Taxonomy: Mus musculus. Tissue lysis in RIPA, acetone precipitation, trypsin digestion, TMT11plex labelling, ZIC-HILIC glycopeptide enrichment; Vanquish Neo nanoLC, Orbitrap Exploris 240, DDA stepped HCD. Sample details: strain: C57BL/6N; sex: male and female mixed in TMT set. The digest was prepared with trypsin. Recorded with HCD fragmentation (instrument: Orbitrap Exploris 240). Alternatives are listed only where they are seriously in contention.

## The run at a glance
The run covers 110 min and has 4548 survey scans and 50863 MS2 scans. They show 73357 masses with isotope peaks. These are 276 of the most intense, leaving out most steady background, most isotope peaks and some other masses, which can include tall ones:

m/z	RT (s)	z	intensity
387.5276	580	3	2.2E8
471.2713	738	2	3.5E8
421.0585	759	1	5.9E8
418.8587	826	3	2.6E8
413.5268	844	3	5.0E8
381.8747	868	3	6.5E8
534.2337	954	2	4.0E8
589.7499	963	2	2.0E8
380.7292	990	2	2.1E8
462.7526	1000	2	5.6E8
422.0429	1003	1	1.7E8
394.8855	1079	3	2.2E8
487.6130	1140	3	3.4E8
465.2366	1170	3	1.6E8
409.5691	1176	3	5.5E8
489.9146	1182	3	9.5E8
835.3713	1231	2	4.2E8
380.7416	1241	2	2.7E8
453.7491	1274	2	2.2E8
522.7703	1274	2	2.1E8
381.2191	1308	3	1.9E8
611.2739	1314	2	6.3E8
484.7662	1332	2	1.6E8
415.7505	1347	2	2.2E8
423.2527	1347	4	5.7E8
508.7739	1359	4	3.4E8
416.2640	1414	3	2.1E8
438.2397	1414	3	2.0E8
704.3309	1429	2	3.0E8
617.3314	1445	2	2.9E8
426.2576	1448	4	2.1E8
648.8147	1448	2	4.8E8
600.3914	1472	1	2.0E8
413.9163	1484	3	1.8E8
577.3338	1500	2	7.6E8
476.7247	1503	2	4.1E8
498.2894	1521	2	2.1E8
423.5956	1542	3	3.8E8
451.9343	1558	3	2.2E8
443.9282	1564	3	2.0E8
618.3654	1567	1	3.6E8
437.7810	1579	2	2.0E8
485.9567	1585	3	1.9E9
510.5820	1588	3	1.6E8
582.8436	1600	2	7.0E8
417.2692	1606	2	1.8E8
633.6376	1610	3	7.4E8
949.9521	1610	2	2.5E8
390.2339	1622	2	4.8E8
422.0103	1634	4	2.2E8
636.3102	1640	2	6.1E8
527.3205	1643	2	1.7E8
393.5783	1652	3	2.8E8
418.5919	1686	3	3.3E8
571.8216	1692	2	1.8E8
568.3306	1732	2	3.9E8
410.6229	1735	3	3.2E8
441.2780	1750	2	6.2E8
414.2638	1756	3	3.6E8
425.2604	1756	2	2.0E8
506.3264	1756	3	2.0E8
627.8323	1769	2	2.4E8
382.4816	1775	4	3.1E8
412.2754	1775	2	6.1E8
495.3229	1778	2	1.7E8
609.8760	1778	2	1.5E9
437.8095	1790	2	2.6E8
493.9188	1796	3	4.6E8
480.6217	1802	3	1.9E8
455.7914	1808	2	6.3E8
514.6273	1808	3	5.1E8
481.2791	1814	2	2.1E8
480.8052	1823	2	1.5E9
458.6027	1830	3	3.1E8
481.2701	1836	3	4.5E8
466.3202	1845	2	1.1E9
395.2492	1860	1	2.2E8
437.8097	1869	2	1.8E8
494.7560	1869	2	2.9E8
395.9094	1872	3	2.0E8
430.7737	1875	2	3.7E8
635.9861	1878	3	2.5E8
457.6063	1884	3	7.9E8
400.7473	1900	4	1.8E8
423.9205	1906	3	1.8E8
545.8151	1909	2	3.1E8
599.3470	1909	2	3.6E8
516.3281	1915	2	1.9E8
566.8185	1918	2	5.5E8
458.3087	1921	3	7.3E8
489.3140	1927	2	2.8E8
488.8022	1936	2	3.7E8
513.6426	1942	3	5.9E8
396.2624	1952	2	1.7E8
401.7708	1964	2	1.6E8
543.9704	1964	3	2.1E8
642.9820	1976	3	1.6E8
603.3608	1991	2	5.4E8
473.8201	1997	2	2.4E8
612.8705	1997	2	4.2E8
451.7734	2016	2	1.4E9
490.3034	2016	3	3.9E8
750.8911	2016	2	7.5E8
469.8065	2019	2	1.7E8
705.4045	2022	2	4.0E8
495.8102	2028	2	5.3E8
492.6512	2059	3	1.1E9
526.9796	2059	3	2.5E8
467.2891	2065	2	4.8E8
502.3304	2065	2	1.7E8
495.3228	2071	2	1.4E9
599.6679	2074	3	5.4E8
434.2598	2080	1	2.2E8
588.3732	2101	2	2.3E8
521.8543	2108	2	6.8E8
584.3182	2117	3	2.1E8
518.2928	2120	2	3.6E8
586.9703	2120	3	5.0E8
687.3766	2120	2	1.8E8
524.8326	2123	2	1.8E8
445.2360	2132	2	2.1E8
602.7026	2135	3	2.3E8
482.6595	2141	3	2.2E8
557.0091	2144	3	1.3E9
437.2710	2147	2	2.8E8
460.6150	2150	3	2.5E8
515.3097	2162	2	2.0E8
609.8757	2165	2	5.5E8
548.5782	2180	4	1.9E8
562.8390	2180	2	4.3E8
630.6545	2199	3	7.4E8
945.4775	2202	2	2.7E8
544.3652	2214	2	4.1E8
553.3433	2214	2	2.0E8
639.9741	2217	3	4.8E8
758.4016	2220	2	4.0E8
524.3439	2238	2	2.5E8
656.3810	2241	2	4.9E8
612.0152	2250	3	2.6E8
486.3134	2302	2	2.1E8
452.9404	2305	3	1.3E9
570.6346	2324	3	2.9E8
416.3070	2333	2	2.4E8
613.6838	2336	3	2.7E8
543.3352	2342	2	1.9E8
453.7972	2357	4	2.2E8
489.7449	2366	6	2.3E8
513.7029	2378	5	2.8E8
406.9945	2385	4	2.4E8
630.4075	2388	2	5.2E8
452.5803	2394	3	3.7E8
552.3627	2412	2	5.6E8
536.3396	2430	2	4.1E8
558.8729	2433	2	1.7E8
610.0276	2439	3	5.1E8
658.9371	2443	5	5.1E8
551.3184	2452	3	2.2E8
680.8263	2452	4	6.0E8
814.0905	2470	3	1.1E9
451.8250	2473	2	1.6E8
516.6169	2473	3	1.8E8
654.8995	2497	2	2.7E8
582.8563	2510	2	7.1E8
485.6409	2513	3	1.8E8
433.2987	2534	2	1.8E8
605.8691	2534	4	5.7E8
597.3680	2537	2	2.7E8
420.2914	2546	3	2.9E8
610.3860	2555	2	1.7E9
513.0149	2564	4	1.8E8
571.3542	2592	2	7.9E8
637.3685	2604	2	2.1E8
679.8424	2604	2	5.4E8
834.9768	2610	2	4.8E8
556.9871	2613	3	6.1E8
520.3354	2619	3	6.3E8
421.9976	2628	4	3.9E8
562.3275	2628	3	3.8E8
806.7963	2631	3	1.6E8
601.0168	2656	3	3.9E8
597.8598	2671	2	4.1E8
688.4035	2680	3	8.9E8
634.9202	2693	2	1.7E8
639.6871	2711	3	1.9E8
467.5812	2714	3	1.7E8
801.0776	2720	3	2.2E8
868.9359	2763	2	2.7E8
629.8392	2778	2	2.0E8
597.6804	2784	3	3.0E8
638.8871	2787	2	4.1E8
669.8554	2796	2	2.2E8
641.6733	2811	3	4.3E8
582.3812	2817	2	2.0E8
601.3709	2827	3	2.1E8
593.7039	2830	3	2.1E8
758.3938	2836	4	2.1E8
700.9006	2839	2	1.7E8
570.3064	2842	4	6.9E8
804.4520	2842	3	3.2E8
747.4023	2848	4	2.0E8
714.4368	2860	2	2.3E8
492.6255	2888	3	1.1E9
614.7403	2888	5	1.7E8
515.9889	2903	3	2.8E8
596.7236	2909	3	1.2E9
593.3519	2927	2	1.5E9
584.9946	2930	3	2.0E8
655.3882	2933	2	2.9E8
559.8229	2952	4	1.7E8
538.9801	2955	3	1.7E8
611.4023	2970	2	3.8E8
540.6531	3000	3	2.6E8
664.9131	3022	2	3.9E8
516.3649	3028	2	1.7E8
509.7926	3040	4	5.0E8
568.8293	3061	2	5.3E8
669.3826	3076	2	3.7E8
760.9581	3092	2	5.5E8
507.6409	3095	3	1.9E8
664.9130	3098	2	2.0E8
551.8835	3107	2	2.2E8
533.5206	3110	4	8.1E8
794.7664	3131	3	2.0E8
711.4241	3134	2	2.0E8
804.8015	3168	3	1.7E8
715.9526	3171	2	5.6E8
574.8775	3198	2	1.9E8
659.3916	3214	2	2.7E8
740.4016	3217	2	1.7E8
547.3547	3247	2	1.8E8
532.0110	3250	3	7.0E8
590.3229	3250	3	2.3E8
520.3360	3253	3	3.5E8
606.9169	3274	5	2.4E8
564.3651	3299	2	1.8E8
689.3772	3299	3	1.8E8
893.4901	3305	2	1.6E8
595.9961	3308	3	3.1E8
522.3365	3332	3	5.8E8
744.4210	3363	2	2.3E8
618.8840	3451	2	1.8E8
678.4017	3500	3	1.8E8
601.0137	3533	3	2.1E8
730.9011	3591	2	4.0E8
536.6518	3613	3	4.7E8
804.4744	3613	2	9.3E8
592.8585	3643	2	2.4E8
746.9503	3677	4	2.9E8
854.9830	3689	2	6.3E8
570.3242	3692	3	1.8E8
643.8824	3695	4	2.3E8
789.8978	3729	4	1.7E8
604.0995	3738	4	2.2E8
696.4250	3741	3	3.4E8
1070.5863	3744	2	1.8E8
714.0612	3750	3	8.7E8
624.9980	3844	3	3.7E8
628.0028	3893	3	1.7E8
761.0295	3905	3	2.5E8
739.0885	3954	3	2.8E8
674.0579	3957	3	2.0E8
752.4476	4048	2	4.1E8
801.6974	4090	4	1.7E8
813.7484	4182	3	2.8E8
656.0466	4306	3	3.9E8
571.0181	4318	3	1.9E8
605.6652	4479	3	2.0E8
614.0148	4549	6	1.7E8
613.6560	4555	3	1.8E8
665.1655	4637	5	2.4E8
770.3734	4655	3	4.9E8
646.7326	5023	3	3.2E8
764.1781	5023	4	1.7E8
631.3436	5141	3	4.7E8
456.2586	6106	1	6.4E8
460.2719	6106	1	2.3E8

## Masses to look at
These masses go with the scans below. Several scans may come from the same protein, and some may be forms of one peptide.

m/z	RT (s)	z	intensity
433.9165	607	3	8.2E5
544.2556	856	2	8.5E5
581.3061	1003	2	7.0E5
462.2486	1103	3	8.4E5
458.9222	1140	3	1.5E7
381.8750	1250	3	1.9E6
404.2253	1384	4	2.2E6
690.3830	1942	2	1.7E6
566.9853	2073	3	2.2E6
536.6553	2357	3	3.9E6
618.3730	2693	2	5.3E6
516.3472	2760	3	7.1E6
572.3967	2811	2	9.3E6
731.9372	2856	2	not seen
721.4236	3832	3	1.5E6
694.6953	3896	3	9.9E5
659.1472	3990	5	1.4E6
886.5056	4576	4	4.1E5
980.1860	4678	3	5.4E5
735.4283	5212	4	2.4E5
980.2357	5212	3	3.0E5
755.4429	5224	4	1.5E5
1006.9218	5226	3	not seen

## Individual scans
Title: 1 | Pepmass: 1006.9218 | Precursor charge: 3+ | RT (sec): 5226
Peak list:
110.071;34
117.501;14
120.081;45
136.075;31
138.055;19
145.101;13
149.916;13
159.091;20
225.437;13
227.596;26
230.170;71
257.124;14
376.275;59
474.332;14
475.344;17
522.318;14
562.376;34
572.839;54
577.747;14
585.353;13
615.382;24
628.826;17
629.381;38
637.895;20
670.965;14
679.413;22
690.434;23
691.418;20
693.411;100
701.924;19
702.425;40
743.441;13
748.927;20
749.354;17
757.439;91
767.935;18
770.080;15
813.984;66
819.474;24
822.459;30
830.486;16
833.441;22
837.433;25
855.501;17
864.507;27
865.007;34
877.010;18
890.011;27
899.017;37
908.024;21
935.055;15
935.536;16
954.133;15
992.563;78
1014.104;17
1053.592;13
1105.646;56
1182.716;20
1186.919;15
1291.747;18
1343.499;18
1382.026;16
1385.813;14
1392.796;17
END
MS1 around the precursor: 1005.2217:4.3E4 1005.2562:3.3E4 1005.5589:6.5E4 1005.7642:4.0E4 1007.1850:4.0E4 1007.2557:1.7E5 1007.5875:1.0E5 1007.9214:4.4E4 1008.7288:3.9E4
Hits:
- (+229.16)-QK(+229.16)AQETLQQLTSVLGLMESVK(+229.16) (99%)
Source protein: Perilipin-3 (Plin3, Q9DBG5)
Marked peaks:
230.170 intact tag
257.124 int(QQ)
376.275 y1
475.344 y2
522.318 b5++
562.376 y3
572.839 b6++
629.381 b7++
691.418 y4
693.411 b8++
748.927 b9-NH3++
757.439 b9++
813.984 b10++
822.459 y5
855.501 b11-H2O++
864.507 b11++
865.007 b11++ isotope
899.017 b12-H2O++
908.024 b12++
935.536 y6
992.563 y7
1014.104 b14++
1105.646 y8
1291.747 y10
1385.813 b8
1392.796 y11

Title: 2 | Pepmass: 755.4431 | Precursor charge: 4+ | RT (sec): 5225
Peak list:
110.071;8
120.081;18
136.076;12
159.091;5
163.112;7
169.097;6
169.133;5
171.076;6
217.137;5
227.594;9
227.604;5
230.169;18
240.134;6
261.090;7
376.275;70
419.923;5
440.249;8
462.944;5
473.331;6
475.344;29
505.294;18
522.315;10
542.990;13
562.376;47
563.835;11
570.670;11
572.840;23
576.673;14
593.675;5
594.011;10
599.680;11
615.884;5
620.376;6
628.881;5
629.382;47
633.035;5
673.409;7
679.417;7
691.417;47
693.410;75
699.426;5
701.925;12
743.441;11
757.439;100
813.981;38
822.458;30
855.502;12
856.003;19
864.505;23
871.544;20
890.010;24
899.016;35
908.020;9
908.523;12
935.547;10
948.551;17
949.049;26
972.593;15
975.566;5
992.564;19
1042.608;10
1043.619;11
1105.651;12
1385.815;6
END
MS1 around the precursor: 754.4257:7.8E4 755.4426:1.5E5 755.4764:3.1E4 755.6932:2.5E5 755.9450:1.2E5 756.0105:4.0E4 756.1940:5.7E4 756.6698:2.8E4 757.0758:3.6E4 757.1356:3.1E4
The same neutral mass as scan 1, in a different charge state and at about the same time. Recurring here: scan 1's y1, y2, y3, y4, y5, y6, y7 and y8.
Hits:
- (+229.16)-QK(+229.16)AQETLQQLTSVLGLMESVK(+229.16) (99%)
Source protein: Perilipin-3 (Plin3, Q9DBG5)
Marked peaks:
230.169 intact tag
261.090 int(ME)
376.275 y1
475.344 y2
522.315 b5++
562.376 y3
563.835 b6-H2O++
572.840 b6++
620.376 b7-H2O++
629.382 b7++
673.409 y4-H2O
691.417 y4
693.410 b8++
757.439 b9++
813.981 b10++
822.458 y5
855.502 b11-H2O++
856.003 b11-H2O++ isotope
864.505 b11++
899.016 b12-H2O++
908.020 b12++
908.523 b12++ isotope
935.547 y6
948.551 b13-H2O++
949.049 b13-NH3++
992.564 y7
1042.608 b15++
1043.619 b5
1105.651 y8
1385.815 b8

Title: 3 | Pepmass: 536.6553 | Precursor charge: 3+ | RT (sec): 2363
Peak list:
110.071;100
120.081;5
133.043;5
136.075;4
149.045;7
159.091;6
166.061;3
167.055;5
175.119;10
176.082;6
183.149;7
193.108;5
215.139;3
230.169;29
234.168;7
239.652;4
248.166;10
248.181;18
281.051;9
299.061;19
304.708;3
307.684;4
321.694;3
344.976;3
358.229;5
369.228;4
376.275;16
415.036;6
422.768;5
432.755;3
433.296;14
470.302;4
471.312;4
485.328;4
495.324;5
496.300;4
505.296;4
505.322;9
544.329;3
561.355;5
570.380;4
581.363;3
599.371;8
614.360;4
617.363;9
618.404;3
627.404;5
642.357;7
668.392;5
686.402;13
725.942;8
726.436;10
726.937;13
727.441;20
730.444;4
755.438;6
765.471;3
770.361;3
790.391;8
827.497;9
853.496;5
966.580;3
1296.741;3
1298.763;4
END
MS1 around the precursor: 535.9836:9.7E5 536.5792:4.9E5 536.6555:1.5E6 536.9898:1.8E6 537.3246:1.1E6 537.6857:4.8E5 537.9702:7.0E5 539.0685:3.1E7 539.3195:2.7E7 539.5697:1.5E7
Hits:
- (+229.16)-AGLVGPELHEK(+229.16) (99%)
Source protein: Plectin (Plec, Q9QXS1)
Marked peaks:
110.071 immonium H
230.169 intact tag
321.694 y3++
358.229 b2
369.228 y4-H2O++
376.275 y1
471.312 b3
505.322 y2
570.380 b4
627.404 b5
853.496 b7
966.580 b8

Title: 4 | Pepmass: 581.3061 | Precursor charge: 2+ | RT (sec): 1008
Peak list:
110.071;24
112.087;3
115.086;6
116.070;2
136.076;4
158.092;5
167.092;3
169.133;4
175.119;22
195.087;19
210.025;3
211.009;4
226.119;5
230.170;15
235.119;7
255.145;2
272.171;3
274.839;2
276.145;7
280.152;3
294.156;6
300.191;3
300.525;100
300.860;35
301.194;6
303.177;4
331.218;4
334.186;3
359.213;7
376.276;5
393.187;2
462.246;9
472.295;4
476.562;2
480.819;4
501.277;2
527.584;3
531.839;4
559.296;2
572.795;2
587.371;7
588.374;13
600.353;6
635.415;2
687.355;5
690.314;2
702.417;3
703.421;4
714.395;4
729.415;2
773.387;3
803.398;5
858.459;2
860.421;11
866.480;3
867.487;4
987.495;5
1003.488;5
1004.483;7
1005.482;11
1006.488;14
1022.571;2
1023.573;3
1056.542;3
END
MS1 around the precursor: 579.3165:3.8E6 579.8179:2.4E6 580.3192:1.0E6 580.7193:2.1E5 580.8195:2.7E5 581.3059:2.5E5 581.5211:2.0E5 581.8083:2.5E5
Hits:
- (+229.16)-EIQNTGDR (90%)
Source protein: Plectin (Plec, Q9QXS1)
Marked peaks:
112.087 immonium R-NH3
158.092 y1-NH3
175.119 y1
230.170 intact tag
331.218 a1
359.213 b1
472.295 b2
572.795 p-NH3++
600.353 b3
690.314 y6
714.395 b4
803.398 y7
987.495 b7

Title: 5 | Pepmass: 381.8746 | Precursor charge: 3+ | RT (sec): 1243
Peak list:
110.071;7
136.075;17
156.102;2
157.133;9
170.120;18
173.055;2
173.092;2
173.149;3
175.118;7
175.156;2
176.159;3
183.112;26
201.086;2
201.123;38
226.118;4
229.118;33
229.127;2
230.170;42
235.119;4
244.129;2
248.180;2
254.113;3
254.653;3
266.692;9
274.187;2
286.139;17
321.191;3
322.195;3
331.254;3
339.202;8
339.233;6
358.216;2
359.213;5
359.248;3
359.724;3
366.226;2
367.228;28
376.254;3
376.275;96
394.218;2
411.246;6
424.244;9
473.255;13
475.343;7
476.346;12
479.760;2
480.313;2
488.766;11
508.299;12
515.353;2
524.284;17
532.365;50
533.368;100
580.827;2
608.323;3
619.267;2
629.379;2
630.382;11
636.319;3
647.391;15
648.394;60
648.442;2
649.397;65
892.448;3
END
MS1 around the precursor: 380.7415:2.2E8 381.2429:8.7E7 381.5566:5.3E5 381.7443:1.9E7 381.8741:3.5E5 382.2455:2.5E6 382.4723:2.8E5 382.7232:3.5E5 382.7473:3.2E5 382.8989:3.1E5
Hits:
- (+229.16)-ENYPHVR (90%)
Source protein: Perilipin-3 (Plin3, Q9DBG5)
Marked peaks:
110.071 immonium H
136.075 immonium Y
175.118 y1
230.170 intact tag
254.653 y4++
274.187 y2
359.213 b1
394.218 y3-NH3
411.246 y3
473.255 b2
508.299 y4
608.323 a3
636.319 b3

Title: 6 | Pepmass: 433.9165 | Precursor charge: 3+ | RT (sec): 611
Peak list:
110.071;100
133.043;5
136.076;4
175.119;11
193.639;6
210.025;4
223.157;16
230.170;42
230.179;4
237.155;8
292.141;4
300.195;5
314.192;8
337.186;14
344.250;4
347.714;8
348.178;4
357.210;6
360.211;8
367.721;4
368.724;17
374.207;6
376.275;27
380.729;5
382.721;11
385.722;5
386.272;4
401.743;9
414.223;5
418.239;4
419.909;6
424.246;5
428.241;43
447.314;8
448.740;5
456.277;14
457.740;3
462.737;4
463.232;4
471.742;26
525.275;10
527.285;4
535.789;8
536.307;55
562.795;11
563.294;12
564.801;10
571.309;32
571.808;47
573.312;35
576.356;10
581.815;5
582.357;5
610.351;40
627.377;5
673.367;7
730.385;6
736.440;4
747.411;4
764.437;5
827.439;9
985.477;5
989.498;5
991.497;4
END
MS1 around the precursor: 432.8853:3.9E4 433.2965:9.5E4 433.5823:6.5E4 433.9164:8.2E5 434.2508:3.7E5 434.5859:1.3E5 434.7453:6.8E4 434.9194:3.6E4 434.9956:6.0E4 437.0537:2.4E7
Hits:
- (+229.16)-RSPGHC(+57.02)K(+229.16) (99%)
Source protein: Alpha-2-antiplasmin (Serpinf2, Q61247)
Marked peaks:
110.071 immonium H
133.043 immonium C(cam)
193.639 b1++
230.170 intact tag
237.155 b2++
292.141 int(PGH)
314.192 b4++
337.186 y3++
374.207 b5-NH3++
376.275 y1
382.721 b5++
386.272 b1
414.223 y5++
428.241 p-NH3+++
456.277 b2-NH3
457.740 y6++
462.737 b6++
536.307 y2
610.351 b4-NH3
627.377 b4
673.367 y3
730.385 y4
736.440 a5
747.411 b5-NH3
764.437 b5
827.439 y5

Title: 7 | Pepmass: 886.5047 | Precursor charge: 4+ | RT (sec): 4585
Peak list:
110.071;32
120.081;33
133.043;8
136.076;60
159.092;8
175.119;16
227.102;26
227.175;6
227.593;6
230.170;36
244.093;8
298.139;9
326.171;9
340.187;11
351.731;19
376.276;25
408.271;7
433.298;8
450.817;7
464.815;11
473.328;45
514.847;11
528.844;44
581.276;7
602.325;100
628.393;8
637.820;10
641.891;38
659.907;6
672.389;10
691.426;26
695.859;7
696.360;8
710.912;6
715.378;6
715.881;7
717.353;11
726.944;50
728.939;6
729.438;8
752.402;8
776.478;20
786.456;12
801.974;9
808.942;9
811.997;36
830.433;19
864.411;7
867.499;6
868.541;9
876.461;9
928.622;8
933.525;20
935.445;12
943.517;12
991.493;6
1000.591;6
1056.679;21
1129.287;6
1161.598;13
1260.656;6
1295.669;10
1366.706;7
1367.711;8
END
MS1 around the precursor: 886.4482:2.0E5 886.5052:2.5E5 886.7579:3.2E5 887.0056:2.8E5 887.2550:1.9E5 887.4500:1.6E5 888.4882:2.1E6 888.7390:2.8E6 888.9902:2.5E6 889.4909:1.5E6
Hits:
- (+229.16)-K(+229.16)DLLQPEVAVALLEAQAGTGHIIDPATSAR (99%)
Source protein: Plectin (Plec, Q9QXS1)
Marked peaks:
110.071 immonium H
175.119 y1
227.102 int(PE)
227.175 int(LL)
230.170 intact tag
326.171 int(PEV)
351.731 b2++
408.271 b3++
464.815 b4++
528.844 b5++
602.325 y6
641.891 b7++
691.426 b8++
717.353 y7
726.944 b9++
776.478 b10++
811.997 b11++
830.433 y8
867.499 b21+++
868.541 b12++
928.622 b4
943.517 y9
1056.679 b5
1295.669 y13
1366.706 y14
1367.711 y14 isotope

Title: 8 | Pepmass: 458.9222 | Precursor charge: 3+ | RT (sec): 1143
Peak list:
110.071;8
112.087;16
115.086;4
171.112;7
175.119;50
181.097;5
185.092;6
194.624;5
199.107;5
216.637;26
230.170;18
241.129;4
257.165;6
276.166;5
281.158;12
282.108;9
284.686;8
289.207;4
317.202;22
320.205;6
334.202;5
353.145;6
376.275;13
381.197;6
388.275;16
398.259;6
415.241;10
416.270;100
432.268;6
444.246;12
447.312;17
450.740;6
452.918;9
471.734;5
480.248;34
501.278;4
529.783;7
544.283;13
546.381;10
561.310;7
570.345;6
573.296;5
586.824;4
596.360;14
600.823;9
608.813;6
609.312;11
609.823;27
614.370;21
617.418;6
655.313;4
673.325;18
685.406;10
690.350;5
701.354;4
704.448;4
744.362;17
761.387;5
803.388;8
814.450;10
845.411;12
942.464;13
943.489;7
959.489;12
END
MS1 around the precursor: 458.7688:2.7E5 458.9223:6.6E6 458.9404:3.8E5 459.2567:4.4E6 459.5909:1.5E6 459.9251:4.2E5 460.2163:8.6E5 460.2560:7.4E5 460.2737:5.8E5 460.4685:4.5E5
Hits:
- (+229.16)-SVPTAEETRR (99%)
Source protein: Alpha-2-antiplasmin (Serpinf2, Q61247)
Marked peaks:
112.087 immonium R-NH3
171.112 int(PT-CO)
175.119 y1
181.097 int(PT-H2O)
199.107 int(PT)
216.637 y3++
230.170 intact tag
281.158 y4++
289.207 a1
317.202 b1
381.197 y6++
388.275 a2
398.259 b2-H2O
415.241 y3-NH3
416.270 b2
432.268 y3
452.918 p-H2O+++
471.734 y8-NH3++
480.248 y8++
529.783 y9++
544.283 y4-NH3
561.310 y4
596.360 b4-H2O
600.823 b9++
614.370 b4
673.325 y5-NH3
685.406 b5
690.350 y5
744.362 y6-NH3
761.387 y6
814.450 b6
845.411 y7-NH3
942.464 y8-NH3
943.489 b7
959.489 y8

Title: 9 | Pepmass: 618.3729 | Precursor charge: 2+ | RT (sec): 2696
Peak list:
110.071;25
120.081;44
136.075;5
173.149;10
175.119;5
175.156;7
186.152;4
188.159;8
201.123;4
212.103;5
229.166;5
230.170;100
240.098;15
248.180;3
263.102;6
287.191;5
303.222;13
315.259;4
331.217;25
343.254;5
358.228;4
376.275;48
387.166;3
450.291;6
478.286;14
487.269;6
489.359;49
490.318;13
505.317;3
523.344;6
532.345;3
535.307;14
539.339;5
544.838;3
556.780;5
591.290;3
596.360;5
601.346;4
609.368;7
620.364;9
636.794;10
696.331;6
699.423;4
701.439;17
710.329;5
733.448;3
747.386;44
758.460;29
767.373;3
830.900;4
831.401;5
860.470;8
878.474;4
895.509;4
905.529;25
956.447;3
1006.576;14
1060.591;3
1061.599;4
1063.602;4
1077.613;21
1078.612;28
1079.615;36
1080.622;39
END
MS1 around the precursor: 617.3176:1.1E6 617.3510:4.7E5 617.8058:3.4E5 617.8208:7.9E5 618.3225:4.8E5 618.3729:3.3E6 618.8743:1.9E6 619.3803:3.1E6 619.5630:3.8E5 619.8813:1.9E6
Hits:
- (+229.16)-TFGPDLK(+229.16) (99%)
Source protein: Alpha-2-antiplasmin (Serpinf2, Q61247)
Marked peaks:
120.081 immonium F
230.170 intact tag
303.222 a1
331.217 b1
376.275 y1
450.291 a2
478.286 b2
489.359 y2
535.307 b3
609.368 p-H2O++
701.439 y4
747.386 b5
758.460 y5
860.470 b6
905.529 y6

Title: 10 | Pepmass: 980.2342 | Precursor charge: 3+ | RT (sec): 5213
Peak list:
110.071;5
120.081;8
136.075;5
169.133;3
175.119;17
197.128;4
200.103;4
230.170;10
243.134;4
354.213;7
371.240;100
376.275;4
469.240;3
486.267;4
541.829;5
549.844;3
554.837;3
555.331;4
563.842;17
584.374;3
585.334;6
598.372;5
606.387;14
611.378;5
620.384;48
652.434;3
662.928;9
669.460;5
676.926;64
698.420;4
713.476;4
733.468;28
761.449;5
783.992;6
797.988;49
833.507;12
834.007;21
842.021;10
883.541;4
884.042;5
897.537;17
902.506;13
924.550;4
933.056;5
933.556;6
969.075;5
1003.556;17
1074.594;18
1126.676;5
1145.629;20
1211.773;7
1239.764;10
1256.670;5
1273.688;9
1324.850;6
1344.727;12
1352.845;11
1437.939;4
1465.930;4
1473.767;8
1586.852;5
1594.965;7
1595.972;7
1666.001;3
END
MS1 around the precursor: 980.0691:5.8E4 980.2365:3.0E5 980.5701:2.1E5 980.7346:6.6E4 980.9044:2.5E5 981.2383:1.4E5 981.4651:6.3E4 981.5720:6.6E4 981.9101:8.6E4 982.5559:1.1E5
Hits:
- (+229.16)-GLLRPSTATLLLEAQAATGFLVDPVR (99%)
Source protein: Plectin (Plec, Q9QXS1)
Marked peaks:
120.081 immonium F
169.133 int(PV-CO)
175.119 y1
197.128 int(PV)
200.103 int(AQ)
230.170 intact tag
243.134 int(LE)
354.213 y3-NH3
371.240 y3
469.240 y4-NH3
486.267 y4
554.837 b9-H2O++
555.331 b9-NH3++
563.842 b9++
585.334 y5
611.378 b10-H2O++
620.384 b10++
652.434 b4-NH3
669.460 b4
676.926 b11++
698.420 y6
733.468 b12++
797.988 b13++
833.507 b14++
834.007 b14++ isotope
897.537 b15++
902.506 y8
924.550 b16-NH3++
933.056 b16++
933.556 b16++ isotope
1003.556 y9
1074.594 y10
1126.676 b9
1145.629 y11
1211.773 a10
1239.764 b10
1256.670 y12-NH3
1273.688 y12
1324.850 a11
1344.727 y13
1352.845 b11
1437.939 a12
1465.930 b12
1473.767 y14
1586.852 y15
1594.965 b13
1595.972 b13 isotope
1666.001 b14

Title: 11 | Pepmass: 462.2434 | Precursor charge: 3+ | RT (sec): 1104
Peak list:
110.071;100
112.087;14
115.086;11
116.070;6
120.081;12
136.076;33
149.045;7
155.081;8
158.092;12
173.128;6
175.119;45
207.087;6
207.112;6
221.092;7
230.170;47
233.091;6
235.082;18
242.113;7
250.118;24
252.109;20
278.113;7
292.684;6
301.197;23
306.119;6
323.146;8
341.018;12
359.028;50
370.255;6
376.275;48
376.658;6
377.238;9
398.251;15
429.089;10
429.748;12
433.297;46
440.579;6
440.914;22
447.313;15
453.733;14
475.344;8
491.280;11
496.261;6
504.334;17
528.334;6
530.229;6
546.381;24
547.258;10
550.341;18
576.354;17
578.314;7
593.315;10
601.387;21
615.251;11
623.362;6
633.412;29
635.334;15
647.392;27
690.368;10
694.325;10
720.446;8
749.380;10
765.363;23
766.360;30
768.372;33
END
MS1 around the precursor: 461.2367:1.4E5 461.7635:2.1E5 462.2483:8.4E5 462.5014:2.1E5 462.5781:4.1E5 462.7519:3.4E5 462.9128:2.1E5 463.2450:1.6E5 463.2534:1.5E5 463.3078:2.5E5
Hits:
- NHAYEHSLGK(+229.16) (99%)
Source protein: Perilipin-3 (Plin3, Q9DBG5)
Marked peaks:
110.071 immonium H
136.076 immonium Y
230.170 intact tag
235.082 b2-NH3
252.109 b2
306.119 b3-NH3
323.146 b3
376.275 y1
376.658 b6++
433.297 y2
546.381 y3
615.251 b5
633.412 y4

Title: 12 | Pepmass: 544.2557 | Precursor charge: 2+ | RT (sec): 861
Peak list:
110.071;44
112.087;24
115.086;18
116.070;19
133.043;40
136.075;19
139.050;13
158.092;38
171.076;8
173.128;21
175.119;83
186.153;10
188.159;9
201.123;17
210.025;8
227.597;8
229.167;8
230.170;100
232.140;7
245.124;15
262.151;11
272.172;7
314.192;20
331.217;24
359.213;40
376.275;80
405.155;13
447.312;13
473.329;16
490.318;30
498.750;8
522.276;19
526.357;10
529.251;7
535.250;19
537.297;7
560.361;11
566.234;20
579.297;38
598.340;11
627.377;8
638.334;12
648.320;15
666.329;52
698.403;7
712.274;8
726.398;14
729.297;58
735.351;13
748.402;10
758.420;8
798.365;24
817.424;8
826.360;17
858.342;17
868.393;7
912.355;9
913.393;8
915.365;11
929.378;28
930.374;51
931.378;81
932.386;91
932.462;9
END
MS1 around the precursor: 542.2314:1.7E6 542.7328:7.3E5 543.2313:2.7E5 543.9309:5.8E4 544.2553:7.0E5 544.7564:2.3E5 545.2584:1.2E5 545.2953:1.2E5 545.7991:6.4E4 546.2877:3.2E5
Hits:
- (+229.16)-EYGSC(+57.02)SR (99%)
Source protein: Plectin (Plec, Q9QXS1)
Marked peaks:
112.087 immonium R-NH3
133.043 immonium C(cam)
136.075 immonium Y
158.092 y1-NH3
175.119 y1
230.170 intact tag
245.124 y2-NH3
262.151 y2
331.217 a1
359.213 b1
405.155 y3-NH3
522.276 b2
535.250 p-H2O++
566.234 y5
579.297 b3
638.334 a4
648.320 b4-H2O
666.329 b4
712.274 y6-NH3
729.297 y6
798.365 a5
826.360 b5
913.393 b6

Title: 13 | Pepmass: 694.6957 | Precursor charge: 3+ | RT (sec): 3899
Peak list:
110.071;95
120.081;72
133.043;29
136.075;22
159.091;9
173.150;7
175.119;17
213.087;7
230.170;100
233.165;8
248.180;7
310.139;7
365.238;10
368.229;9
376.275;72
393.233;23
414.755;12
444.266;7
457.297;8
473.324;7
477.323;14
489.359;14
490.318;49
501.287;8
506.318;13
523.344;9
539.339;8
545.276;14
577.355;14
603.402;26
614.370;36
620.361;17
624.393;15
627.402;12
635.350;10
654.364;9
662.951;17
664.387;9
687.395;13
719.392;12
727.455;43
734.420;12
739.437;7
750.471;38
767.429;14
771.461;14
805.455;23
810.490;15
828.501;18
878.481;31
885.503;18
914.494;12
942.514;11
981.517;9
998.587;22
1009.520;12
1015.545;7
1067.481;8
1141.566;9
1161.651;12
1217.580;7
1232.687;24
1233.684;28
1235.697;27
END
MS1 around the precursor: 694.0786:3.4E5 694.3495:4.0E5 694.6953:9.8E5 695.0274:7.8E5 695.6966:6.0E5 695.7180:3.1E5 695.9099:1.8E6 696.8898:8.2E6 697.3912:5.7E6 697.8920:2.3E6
Hits:
- (+229.16)-FTVSVDMMHAVSYPLR (99%)
Source protein: Alpha-2-antiplasmin (Serpinf2, Q61247)
Marked peaks:
110.071 immonium H
120.081 immonium F
136.075 immonium Y
175.119 y1
230.170 intact tag
368.229 y3-NH3
577.355 b3
635.350 y5
664.387 b4
734.420 y6
805.455 y7
878.481 b6
942.514 y8
1009.520 b7

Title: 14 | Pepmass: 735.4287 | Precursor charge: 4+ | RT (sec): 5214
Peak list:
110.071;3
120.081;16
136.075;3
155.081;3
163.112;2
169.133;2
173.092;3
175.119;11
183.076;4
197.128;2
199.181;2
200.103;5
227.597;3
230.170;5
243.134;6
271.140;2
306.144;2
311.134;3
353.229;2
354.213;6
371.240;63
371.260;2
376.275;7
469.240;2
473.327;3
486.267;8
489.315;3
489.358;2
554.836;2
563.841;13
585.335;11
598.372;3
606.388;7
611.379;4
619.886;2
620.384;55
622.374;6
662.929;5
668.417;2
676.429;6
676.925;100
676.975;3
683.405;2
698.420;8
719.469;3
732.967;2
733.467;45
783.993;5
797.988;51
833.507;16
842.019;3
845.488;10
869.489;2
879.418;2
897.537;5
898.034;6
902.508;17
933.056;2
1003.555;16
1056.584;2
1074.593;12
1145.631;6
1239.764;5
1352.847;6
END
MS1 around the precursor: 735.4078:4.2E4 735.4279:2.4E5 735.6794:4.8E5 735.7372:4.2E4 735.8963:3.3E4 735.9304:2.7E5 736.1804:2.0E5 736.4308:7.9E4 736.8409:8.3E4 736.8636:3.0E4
Same neutral mass as scan 10, at another charge and at about the same time. Recurring here: that scan's y3, y4, y5, y6, y8, y9, y10 and y11.
Hits:
- (+229.16)-GLLRPSTATLLLEAQAATGFLVDPVR (99%)
Source protein: Plectin (Plec, Q9QXS1)
Marked peaks:
120.081 immonium F
155.081 int(TA-H2O)
169.133 int(PV-CO)
173.092 int(TA)
175.119 y1
197.128 int(PV)
200.103 int(AQ)
230.170 intact tag
243.134 int(LE)
271.140 int(AQA)
306.144 int(TGF)
353.229 y3-H2O
354.213 y3-NH3
371.240 y3
469.240 y4-NH3
486.267 y4
554.836 b9-H2O++
563.841 b9++
585.335 y5
611.379 b10-H2O++
620.384 b10++
668.417 b11-NH3++
676.925 b11++
698.420 y6
733.467 b12++
797.988 b13++
833.507 b14++
845.488 y7
897.537 b15++
898.034 b15++ isotope
902.508 y8
933.056 b16++
1003.555 y9
1056.584 y10-H2O
1074.593 y10
1145.631 y11
1239.764 b10
1352.847 b11

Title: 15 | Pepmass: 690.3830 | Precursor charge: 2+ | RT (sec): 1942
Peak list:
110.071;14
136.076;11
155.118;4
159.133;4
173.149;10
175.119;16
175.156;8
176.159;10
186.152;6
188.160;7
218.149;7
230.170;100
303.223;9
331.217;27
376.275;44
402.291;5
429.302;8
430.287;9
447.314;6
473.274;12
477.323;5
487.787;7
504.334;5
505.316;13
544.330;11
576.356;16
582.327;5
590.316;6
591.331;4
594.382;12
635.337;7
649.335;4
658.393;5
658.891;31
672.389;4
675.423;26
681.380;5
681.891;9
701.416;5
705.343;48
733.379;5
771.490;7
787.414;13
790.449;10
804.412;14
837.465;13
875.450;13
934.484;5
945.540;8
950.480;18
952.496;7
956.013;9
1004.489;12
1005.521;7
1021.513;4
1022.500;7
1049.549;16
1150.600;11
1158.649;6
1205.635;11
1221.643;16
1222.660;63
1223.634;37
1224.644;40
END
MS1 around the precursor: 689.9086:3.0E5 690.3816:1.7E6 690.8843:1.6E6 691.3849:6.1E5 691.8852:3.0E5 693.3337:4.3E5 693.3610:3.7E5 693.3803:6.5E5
Hits:
- (+229.16)-TVC(+57.02)DVAEK(+229.16) (99%)
Source protein: Perilipin-3 (Plin3, Q9DBG5)
Marked peaks:
230.170 intact tag
303.223 a1
331.217 b1
376.275 y1
402.291 a2
430.287 b2
505.316 y2
576.356 y3
590.316 b3
658.393 y4-NH3
675.423 y4
681.380 p-H2O++
705.343 b4
790.449 y5
804.412 b5
875.450 b6
950.480 y6
1004.489 b7
1049.549 y7

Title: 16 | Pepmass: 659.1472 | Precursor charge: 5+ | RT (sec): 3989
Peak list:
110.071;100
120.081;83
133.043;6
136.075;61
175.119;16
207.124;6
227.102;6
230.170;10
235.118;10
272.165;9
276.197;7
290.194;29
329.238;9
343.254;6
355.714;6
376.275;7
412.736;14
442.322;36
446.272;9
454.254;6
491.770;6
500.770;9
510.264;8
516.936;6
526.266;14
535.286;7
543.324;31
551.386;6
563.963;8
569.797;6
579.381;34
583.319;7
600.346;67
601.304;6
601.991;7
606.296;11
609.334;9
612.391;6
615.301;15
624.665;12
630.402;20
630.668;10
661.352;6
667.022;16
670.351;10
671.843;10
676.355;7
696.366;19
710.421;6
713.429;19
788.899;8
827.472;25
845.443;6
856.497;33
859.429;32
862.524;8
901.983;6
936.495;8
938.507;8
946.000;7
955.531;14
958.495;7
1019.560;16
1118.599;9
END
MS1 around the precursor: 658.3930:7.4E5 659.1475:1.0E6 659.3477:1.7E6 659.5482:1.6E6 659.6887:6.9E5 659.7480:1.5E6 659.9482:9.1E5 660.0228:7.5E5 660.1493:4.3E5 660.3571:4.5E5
Hits:
- (+229.16)-VLHMNTGSC(+57.02)LPHLLSHFYQNLGPGTIR (99%)
Source protein: Alpha-2-antiplasmin (Serpinf2, Q61247)
Marked peaks:
110.071 immonium H
120.081 immonium F
133.043 immonium C(cam)
136.075 immonium Y
175.119 y1
207.124 int(PH-CO)
230.170 intact tag
235.118 int(PH)
272.165 y5++
290.194 b3++
329.238 b1
355.714 b4++
412.736 b5++
442.322 b2
446.272 y4
454.254 b6-H2O++
491.770 b7++
526.266 b12+++
535.286 b8++
543.324 y5
551.386 a3
563.963 b13+++
579.381 b3
583.319 y6-NH3
600.346 y6
606.296 b9-H2O++
615.301 b9++
630.668 b15+++
671.843 b10++
676.355 b16+++
710.421 b4
713.429 y7
788.899 b12++
827.472 y8
845.443 b13++
901.983 b14++
936.495 b15-H2O++
938.507 y9-NH3
955.531 y9
1118.599 y10

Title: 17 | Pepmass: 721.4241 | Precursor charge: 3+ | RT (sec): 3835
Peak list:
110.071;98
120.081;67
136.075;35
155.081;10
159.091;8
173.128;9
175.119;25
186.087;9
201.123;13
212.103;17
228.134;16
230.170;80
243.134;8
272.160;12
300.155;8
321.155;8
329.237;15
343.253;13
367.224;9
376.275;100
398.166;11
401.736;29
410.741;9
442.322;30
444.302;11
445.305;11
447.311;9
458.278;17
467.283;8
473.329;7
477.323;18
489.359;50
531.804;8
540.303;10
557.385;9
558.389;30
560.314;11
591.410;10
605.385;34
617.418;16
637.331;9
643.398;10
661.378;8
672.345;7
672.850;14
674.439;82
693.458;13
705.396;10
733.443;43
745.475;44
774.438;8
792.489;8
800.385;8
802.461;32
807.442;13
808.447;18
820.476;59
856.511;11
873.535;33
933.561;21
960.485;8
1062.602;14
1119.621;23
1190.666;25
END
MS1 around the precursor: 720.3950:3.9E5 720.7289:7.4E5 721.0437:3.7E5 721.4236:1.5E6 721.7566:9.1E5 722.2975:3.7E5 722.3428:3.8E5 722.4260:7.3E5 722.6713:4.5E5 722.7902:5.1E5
Hits:
- (+229.16)-VIYQSLEGAVQAGQLK(+229.16) (99%)
Source protein: Plectin (Plec, Q9QXS1)
Marked peaks:
136.075 immonium Y
173.128 int(SL-CO)
186.087 int(GQ)
201.123 int(SL)
228.134 int(VQ)
230.170 intact tag
243.134 int(LE)
300.155 int(LEG)
329.237 b1
376.275 y1
442.322 b2
489.359 y2
605.385 b3
617.418 y3
674.439 y4
733.443 b4
745.475 y5
802.461 b5-H2O
820.476 b5
856.511 y6-NH3
873.535 y6
933.561 b6
1062.602 b7
1119.621 b8
1190.666 b9

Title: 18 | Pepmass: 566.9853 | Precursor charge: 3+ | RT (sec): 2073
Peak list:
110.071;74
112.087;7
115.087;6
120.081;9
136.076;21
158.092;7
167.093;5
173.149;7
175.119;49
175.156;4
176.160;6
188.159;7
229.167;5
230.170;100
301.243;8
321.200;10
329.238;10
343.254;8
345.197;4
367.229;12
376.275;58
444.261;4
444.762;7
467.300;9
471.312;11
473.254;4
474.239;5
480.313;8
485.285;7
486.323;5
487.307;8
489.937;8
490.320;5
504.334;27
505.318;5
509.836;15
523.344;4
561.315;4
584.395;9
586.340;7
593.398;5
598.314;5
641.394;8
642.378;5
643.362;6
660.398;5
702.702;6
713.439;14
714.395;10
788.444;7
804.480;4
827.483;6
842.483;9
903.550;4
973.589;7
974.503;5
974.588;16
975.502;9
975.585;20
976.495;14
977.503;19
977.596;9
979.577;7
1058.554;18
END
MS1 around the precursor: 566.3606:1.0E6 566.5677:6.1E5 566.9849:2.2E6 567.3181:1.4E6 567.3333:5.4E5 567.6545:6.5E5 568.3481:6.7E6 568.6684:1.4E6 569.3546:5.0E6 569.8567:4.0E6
Hits:
- (+229.16)-LQLEETDHQK(+229.16) (99%)
Source protein: Plectin (Plec, Q9QXS1)
Marked peaks:
110.071 immonium H
230.170 intact tag
321.200 y3++
343.254 b1
376.275 y1
471.312 b2
486.323 y2-H2O
487.307 y2-NH3
504.334 y2
561.315 p-NH3+++
584.395 b3
598.314 b8++
641.394 y3
713.439 b4
842.483 b5
1058.554 b7

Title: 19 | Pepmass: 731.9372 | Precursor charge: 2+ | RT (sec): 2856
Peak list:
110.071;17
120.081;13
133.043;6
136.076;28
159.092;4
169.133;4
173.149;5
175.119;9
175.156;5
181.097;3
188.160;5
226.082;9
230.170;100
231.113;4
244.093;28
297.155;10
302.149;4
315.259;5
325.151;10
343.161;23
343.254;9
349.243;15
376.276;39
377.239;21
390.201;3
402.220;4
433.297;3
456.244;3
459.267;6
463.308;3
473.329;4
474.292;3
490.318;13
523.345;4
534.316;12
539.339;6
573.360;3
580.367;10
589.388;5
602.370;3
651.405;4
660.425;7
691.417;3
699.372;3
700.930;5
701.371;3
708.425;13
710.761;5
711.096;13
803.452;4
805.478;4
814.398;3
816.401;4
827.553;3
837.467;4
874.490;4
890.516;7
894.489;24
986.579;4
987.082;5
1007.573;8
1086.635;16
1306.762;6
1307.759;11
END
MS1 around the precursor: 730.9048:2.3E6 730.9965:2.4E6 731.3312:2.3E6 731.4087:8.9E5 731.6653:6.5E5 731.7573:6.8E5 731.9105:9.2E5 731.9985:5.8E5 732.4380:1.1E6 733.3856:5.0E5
Hits:
- (+229.16)-FPVTEAVNK(+229.16) (99%)
Source protein: Plectin (Plec, Q9QXS1)
Marked peaks:
120.081 immonium F
230.170 intact tag
349.243 a1
376.276 y1
377.239 b1
474.292 b2
490.318 y2
573.360 b3
589.388 y3
660.425 y4
803.452 b5
874.490 b6
890.516 y6
1086.635 y8

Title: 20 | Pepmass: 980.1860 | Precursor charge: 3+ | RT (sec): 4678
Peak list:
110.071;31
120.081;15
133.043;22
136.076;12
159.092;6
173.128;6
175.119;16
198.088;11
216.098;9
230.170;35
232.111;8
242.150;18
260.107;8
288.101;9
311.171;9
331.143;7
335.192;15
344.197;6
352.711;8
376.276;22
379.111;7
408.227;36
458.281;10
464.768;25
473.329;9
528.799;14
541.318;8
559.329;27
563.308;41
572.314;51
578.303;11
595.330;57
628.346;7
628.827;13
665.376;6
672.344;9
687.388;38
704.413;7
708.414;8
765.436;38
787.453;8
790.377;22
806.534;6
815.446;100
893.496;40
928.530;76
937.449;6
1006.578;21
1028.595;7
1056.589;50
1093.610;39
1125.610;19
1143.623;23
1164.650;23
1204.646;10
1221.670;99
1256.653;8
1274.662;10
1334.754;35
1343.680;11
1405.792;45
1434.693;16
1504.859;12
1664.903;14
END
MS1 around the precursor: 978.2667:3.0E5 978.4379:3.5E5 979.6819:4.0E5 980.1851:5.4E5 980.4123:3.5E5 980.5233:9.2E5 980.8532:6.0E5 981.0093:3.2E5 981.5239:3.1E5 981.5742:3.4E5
Hits:
- (+229.16)-DITQQLQSMC(+57.02)VALGASIQGLPSHVR (99%)
Source protein: Perilipin-3 (Plin3, Q9DBG5)
Marked peaks:
110.071 immonium H
133.043 immonium C(cam)
175.119 y1
198.088 int(QS-H2O)
216.098 int(QS)
230.170 intact tag
232.111 int(C(+57.02)V-CO)
242.150 int(QL)
260.107 int(C(+57.02)V)
331.143 int(C(+57.02)VA)
379.111 int(SMC(+57.02))
458.281 b2
541.318 b3-H2O
559.329 b3
578.303 y5-NH3
595.330 y5
687.388 b4
708.414 y6
765.436 y7
787.453 a5
815.446 b5
893.496 y8
928.530 b6
1006.578 y9
1028.595 a7
1056.589 b7
1093.610 y10
1125.610 b8-H2O
1143.623 b8
1164.650 y11
1204.646 y12-NH3
1221.670 y12
1256.653 b9-H2O
1274.662 b9
1334.754 y13
1405.792 y14
1434.693 b10
1504.859 y15
1664.903 y16

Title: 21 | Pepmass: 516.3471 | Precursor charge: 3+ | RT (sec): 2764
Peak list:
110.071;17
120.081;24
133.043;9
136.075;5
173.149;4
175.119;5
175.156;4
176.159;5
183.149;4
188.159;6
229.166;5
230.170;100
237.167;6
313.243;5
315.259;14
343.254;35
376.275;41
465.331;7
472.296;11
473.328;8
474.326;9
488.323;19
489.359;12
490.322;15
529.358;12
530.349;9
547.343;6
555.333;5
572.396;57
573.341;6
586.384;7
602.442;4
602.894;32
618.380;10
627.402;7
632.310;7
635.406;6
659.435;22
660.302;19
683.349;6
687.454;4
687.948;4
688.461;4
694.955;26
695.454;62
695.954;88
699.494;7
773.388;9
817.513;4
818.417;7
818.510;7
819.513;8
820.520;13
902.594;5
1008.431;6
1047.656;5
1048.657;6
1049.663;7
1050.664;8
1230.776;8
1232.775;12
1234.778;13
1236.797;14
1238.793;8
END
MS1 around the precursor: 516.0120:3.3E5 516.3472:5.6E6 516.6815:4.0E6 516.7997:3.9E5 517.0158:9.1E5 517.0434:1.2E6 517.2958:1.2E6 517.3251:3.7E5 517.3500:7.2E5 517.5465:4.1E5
Hits:
- (+229.16)-LFGAK(+229.16)PVK(+229.16) (99%)
Source protein: Alpha-2-antiplasmin (Serpinf2, Q61247)
Marked peaks:
120.081 immonium F
230.170 intact tag
315.259 a1
343.254 b1
376.275 y1
465.331 y4++
488.323 b5++
490.322 b2
529.358 y6++
547.343 b3
572.396 y3
586.384 b7++
602.894 y7++
618.380 b4

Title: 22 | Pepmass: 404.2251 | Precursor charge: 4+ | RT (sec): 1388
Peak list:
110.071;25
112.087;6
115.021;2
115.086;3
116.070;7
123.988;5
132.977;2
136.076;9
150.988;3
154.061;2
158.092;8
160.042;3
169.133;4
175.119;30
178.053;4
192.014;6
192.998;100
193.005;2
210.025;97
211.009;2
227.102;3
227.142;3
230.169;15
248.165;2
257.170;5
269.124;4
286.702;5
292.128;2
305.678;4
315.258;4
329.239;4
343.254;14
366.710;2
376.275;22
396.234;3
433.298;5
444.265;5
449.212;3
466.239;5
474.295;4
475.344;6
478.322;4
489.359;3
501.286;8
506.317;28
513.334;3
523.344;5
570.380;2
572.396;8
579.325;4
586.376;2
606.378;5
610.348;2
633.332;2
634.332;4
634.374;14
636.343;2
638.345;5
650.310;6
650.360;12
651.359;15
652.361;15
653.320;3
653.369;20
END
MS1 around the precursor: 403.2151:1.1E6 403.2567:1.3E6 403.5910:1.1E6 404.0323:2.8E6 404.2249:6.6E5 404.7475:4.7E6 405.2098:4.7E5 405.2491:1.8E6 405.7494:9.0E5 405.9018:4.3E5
Hits:
- (+229.16)-NHAYEHSLGK(+229.16) (50%)
Source protein: Perilipin-3 (Plin3, Q9DBG5), if the peptide is right
Marked peaks:
110.071 immonium H
136.076 immonium Y
230.169 intact tag
376.275 y1
433.298 y2

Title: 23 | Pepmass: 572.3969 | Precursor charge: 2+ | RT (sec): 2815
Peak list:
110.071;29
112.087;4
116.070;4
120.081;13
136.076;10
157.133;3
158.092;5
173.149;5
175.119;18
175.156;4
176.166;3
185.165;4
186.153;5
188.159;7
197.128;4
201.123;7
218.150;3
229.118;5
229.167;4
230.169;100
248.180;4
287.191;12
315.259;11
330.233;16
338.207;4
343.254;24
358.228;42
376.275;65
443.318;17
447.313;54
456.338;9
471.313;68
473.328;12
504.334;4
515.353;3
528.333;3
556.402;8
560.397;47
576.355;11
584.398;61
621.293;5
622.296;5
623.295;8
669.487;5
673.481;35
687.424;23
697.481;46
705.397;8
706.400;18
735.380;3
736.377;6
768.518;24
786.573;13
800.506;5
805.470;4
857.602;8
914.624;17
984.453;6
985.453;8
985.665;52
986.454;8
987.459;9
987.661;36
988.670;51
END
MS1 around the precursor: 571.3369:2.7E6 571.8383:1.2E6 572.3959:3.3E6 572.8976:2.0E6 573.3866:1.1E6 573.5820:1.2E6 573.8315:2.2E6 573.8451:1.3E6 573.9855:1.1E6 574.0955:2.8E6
Hits:
- (+229.16)-GAIILAK(+229.16) (99%)
Source protein: Small ribosomal subunit protein uS5 (Rps2, P25444)
Marked peaks:
230.169 intact tag
287.191 b1
330.233 a2
358.228 b2
376.275 y1
443.318 a3
447.313 y2
471.313 b3
556.402 a4
560.397 y3
584.398 b4
669.487 a5
673.481 y4
697.481 b5
768.518 b6
786.573 y5
857.602 y6

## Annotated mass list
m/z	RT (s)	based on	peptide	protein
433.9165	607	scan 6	(+229.16)-RSPGHC(+57.02)K(+229.16)	Serpinf2
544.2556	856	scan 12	(+229.16)-EYGSC(+57.02)SR	Plec
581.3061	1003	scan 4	(+229.16)-EIQNTGDR	Plec
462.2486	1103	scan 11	NHAYEHSLGK(+229.16)	Plin3
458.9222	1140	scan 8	(+229.16)-SVPTAEETRR	Serpinf2
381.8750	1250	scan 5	(+229.16)-ENYPHVR	Plin3
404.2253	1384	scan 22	(+229.16)-NHAYEHSLGK(+229.16) (uncertain)	Plin3, if the peptide is right
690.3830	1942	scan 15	(+229.16)-TVC(+57.02)DVAEK(+229.16)	Plin3
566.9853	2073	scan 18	(+229.16)-LQLEETDHQK(+229.16)	Plec
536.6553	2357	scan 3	(+229.16)-AGLVGPELHEK(+229.16)	Plec
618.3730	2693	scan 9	(+229.16)-TFGPDLK(+229.16)	Serpinf2
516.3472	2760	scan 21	(+229.16)-LFGAK(+229.16)PVK(+229.16)	Serpinf2
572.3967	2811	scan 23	(+229.16)-GAIILAK(+229.16)	Rps2
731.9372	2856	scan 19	(+229.16)-FPVTEAVNK(+229.16)	Plec
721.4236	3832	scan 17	(+229.16)-VIYQSLEGAVQAGQLK(+229.16)	Plec
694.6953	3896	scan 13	(+229.16)-FTVSVDMMHAVSYPLR	Serpinf2
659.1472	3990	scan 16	(+229.16)-VLHMNTGSC(+57.02)LPHLLSHFYQNLGPGTIR	Serpinf2
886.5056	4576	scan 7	(+229.16)-K(+229.16)DLLQPEVAVALLEAQAGTGHIIDPATSAR	Plec
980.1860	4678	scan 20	(+229.16)-DITQQLQSMC(+57.02)VALGASIQGLPSHVR	Plin3
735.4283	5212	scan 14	(+229.16)-GLLRPSTATLLLEAQAATGFLVDPVR	Plec
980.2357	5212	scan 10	(+229.16)-GLLRPSTATLLLEAQAATGFLVDPVR	Plec
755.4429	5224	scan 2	(+229.16)-QK(+229.16)AQETLQQLTSVLGLMESVK(+229.16)	Plin3
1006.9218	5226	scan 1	(+229.16)-QK(+229.16)AQETLQQLTSVLGLMESVK(+229.16)	Plin3

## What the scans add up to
- Scans 1, 2, 5, 11, 15 and 20: 5 peptides of Perilipin-3 (Plin3, Q9DBG5). These scans cover residues 51-65, 252-261, 267-287 and 336-360 of its 437 residues. Scan 22 may belong here too.
- Scans 3, 4, 7, 10, 12, 14, 17, 18 and 19: 8 peptides of Plectin (Plec, Q9QXS1). These scans cover residues 489-504, 819-826, 1102-1108, 2338-2347, 3190-3219, 3228-3238, 3522-3547 and 4474-4482 of its 4691 residues.
- Scans 6, 8, 9, 13, 16 and 21: 6 peptides of Alpha-2-antiplasmin (Serpinf2, Q61247). These scans cover residues 65-81, 135-161, 185-192, 261-276 and 469-475 of its 491 residues.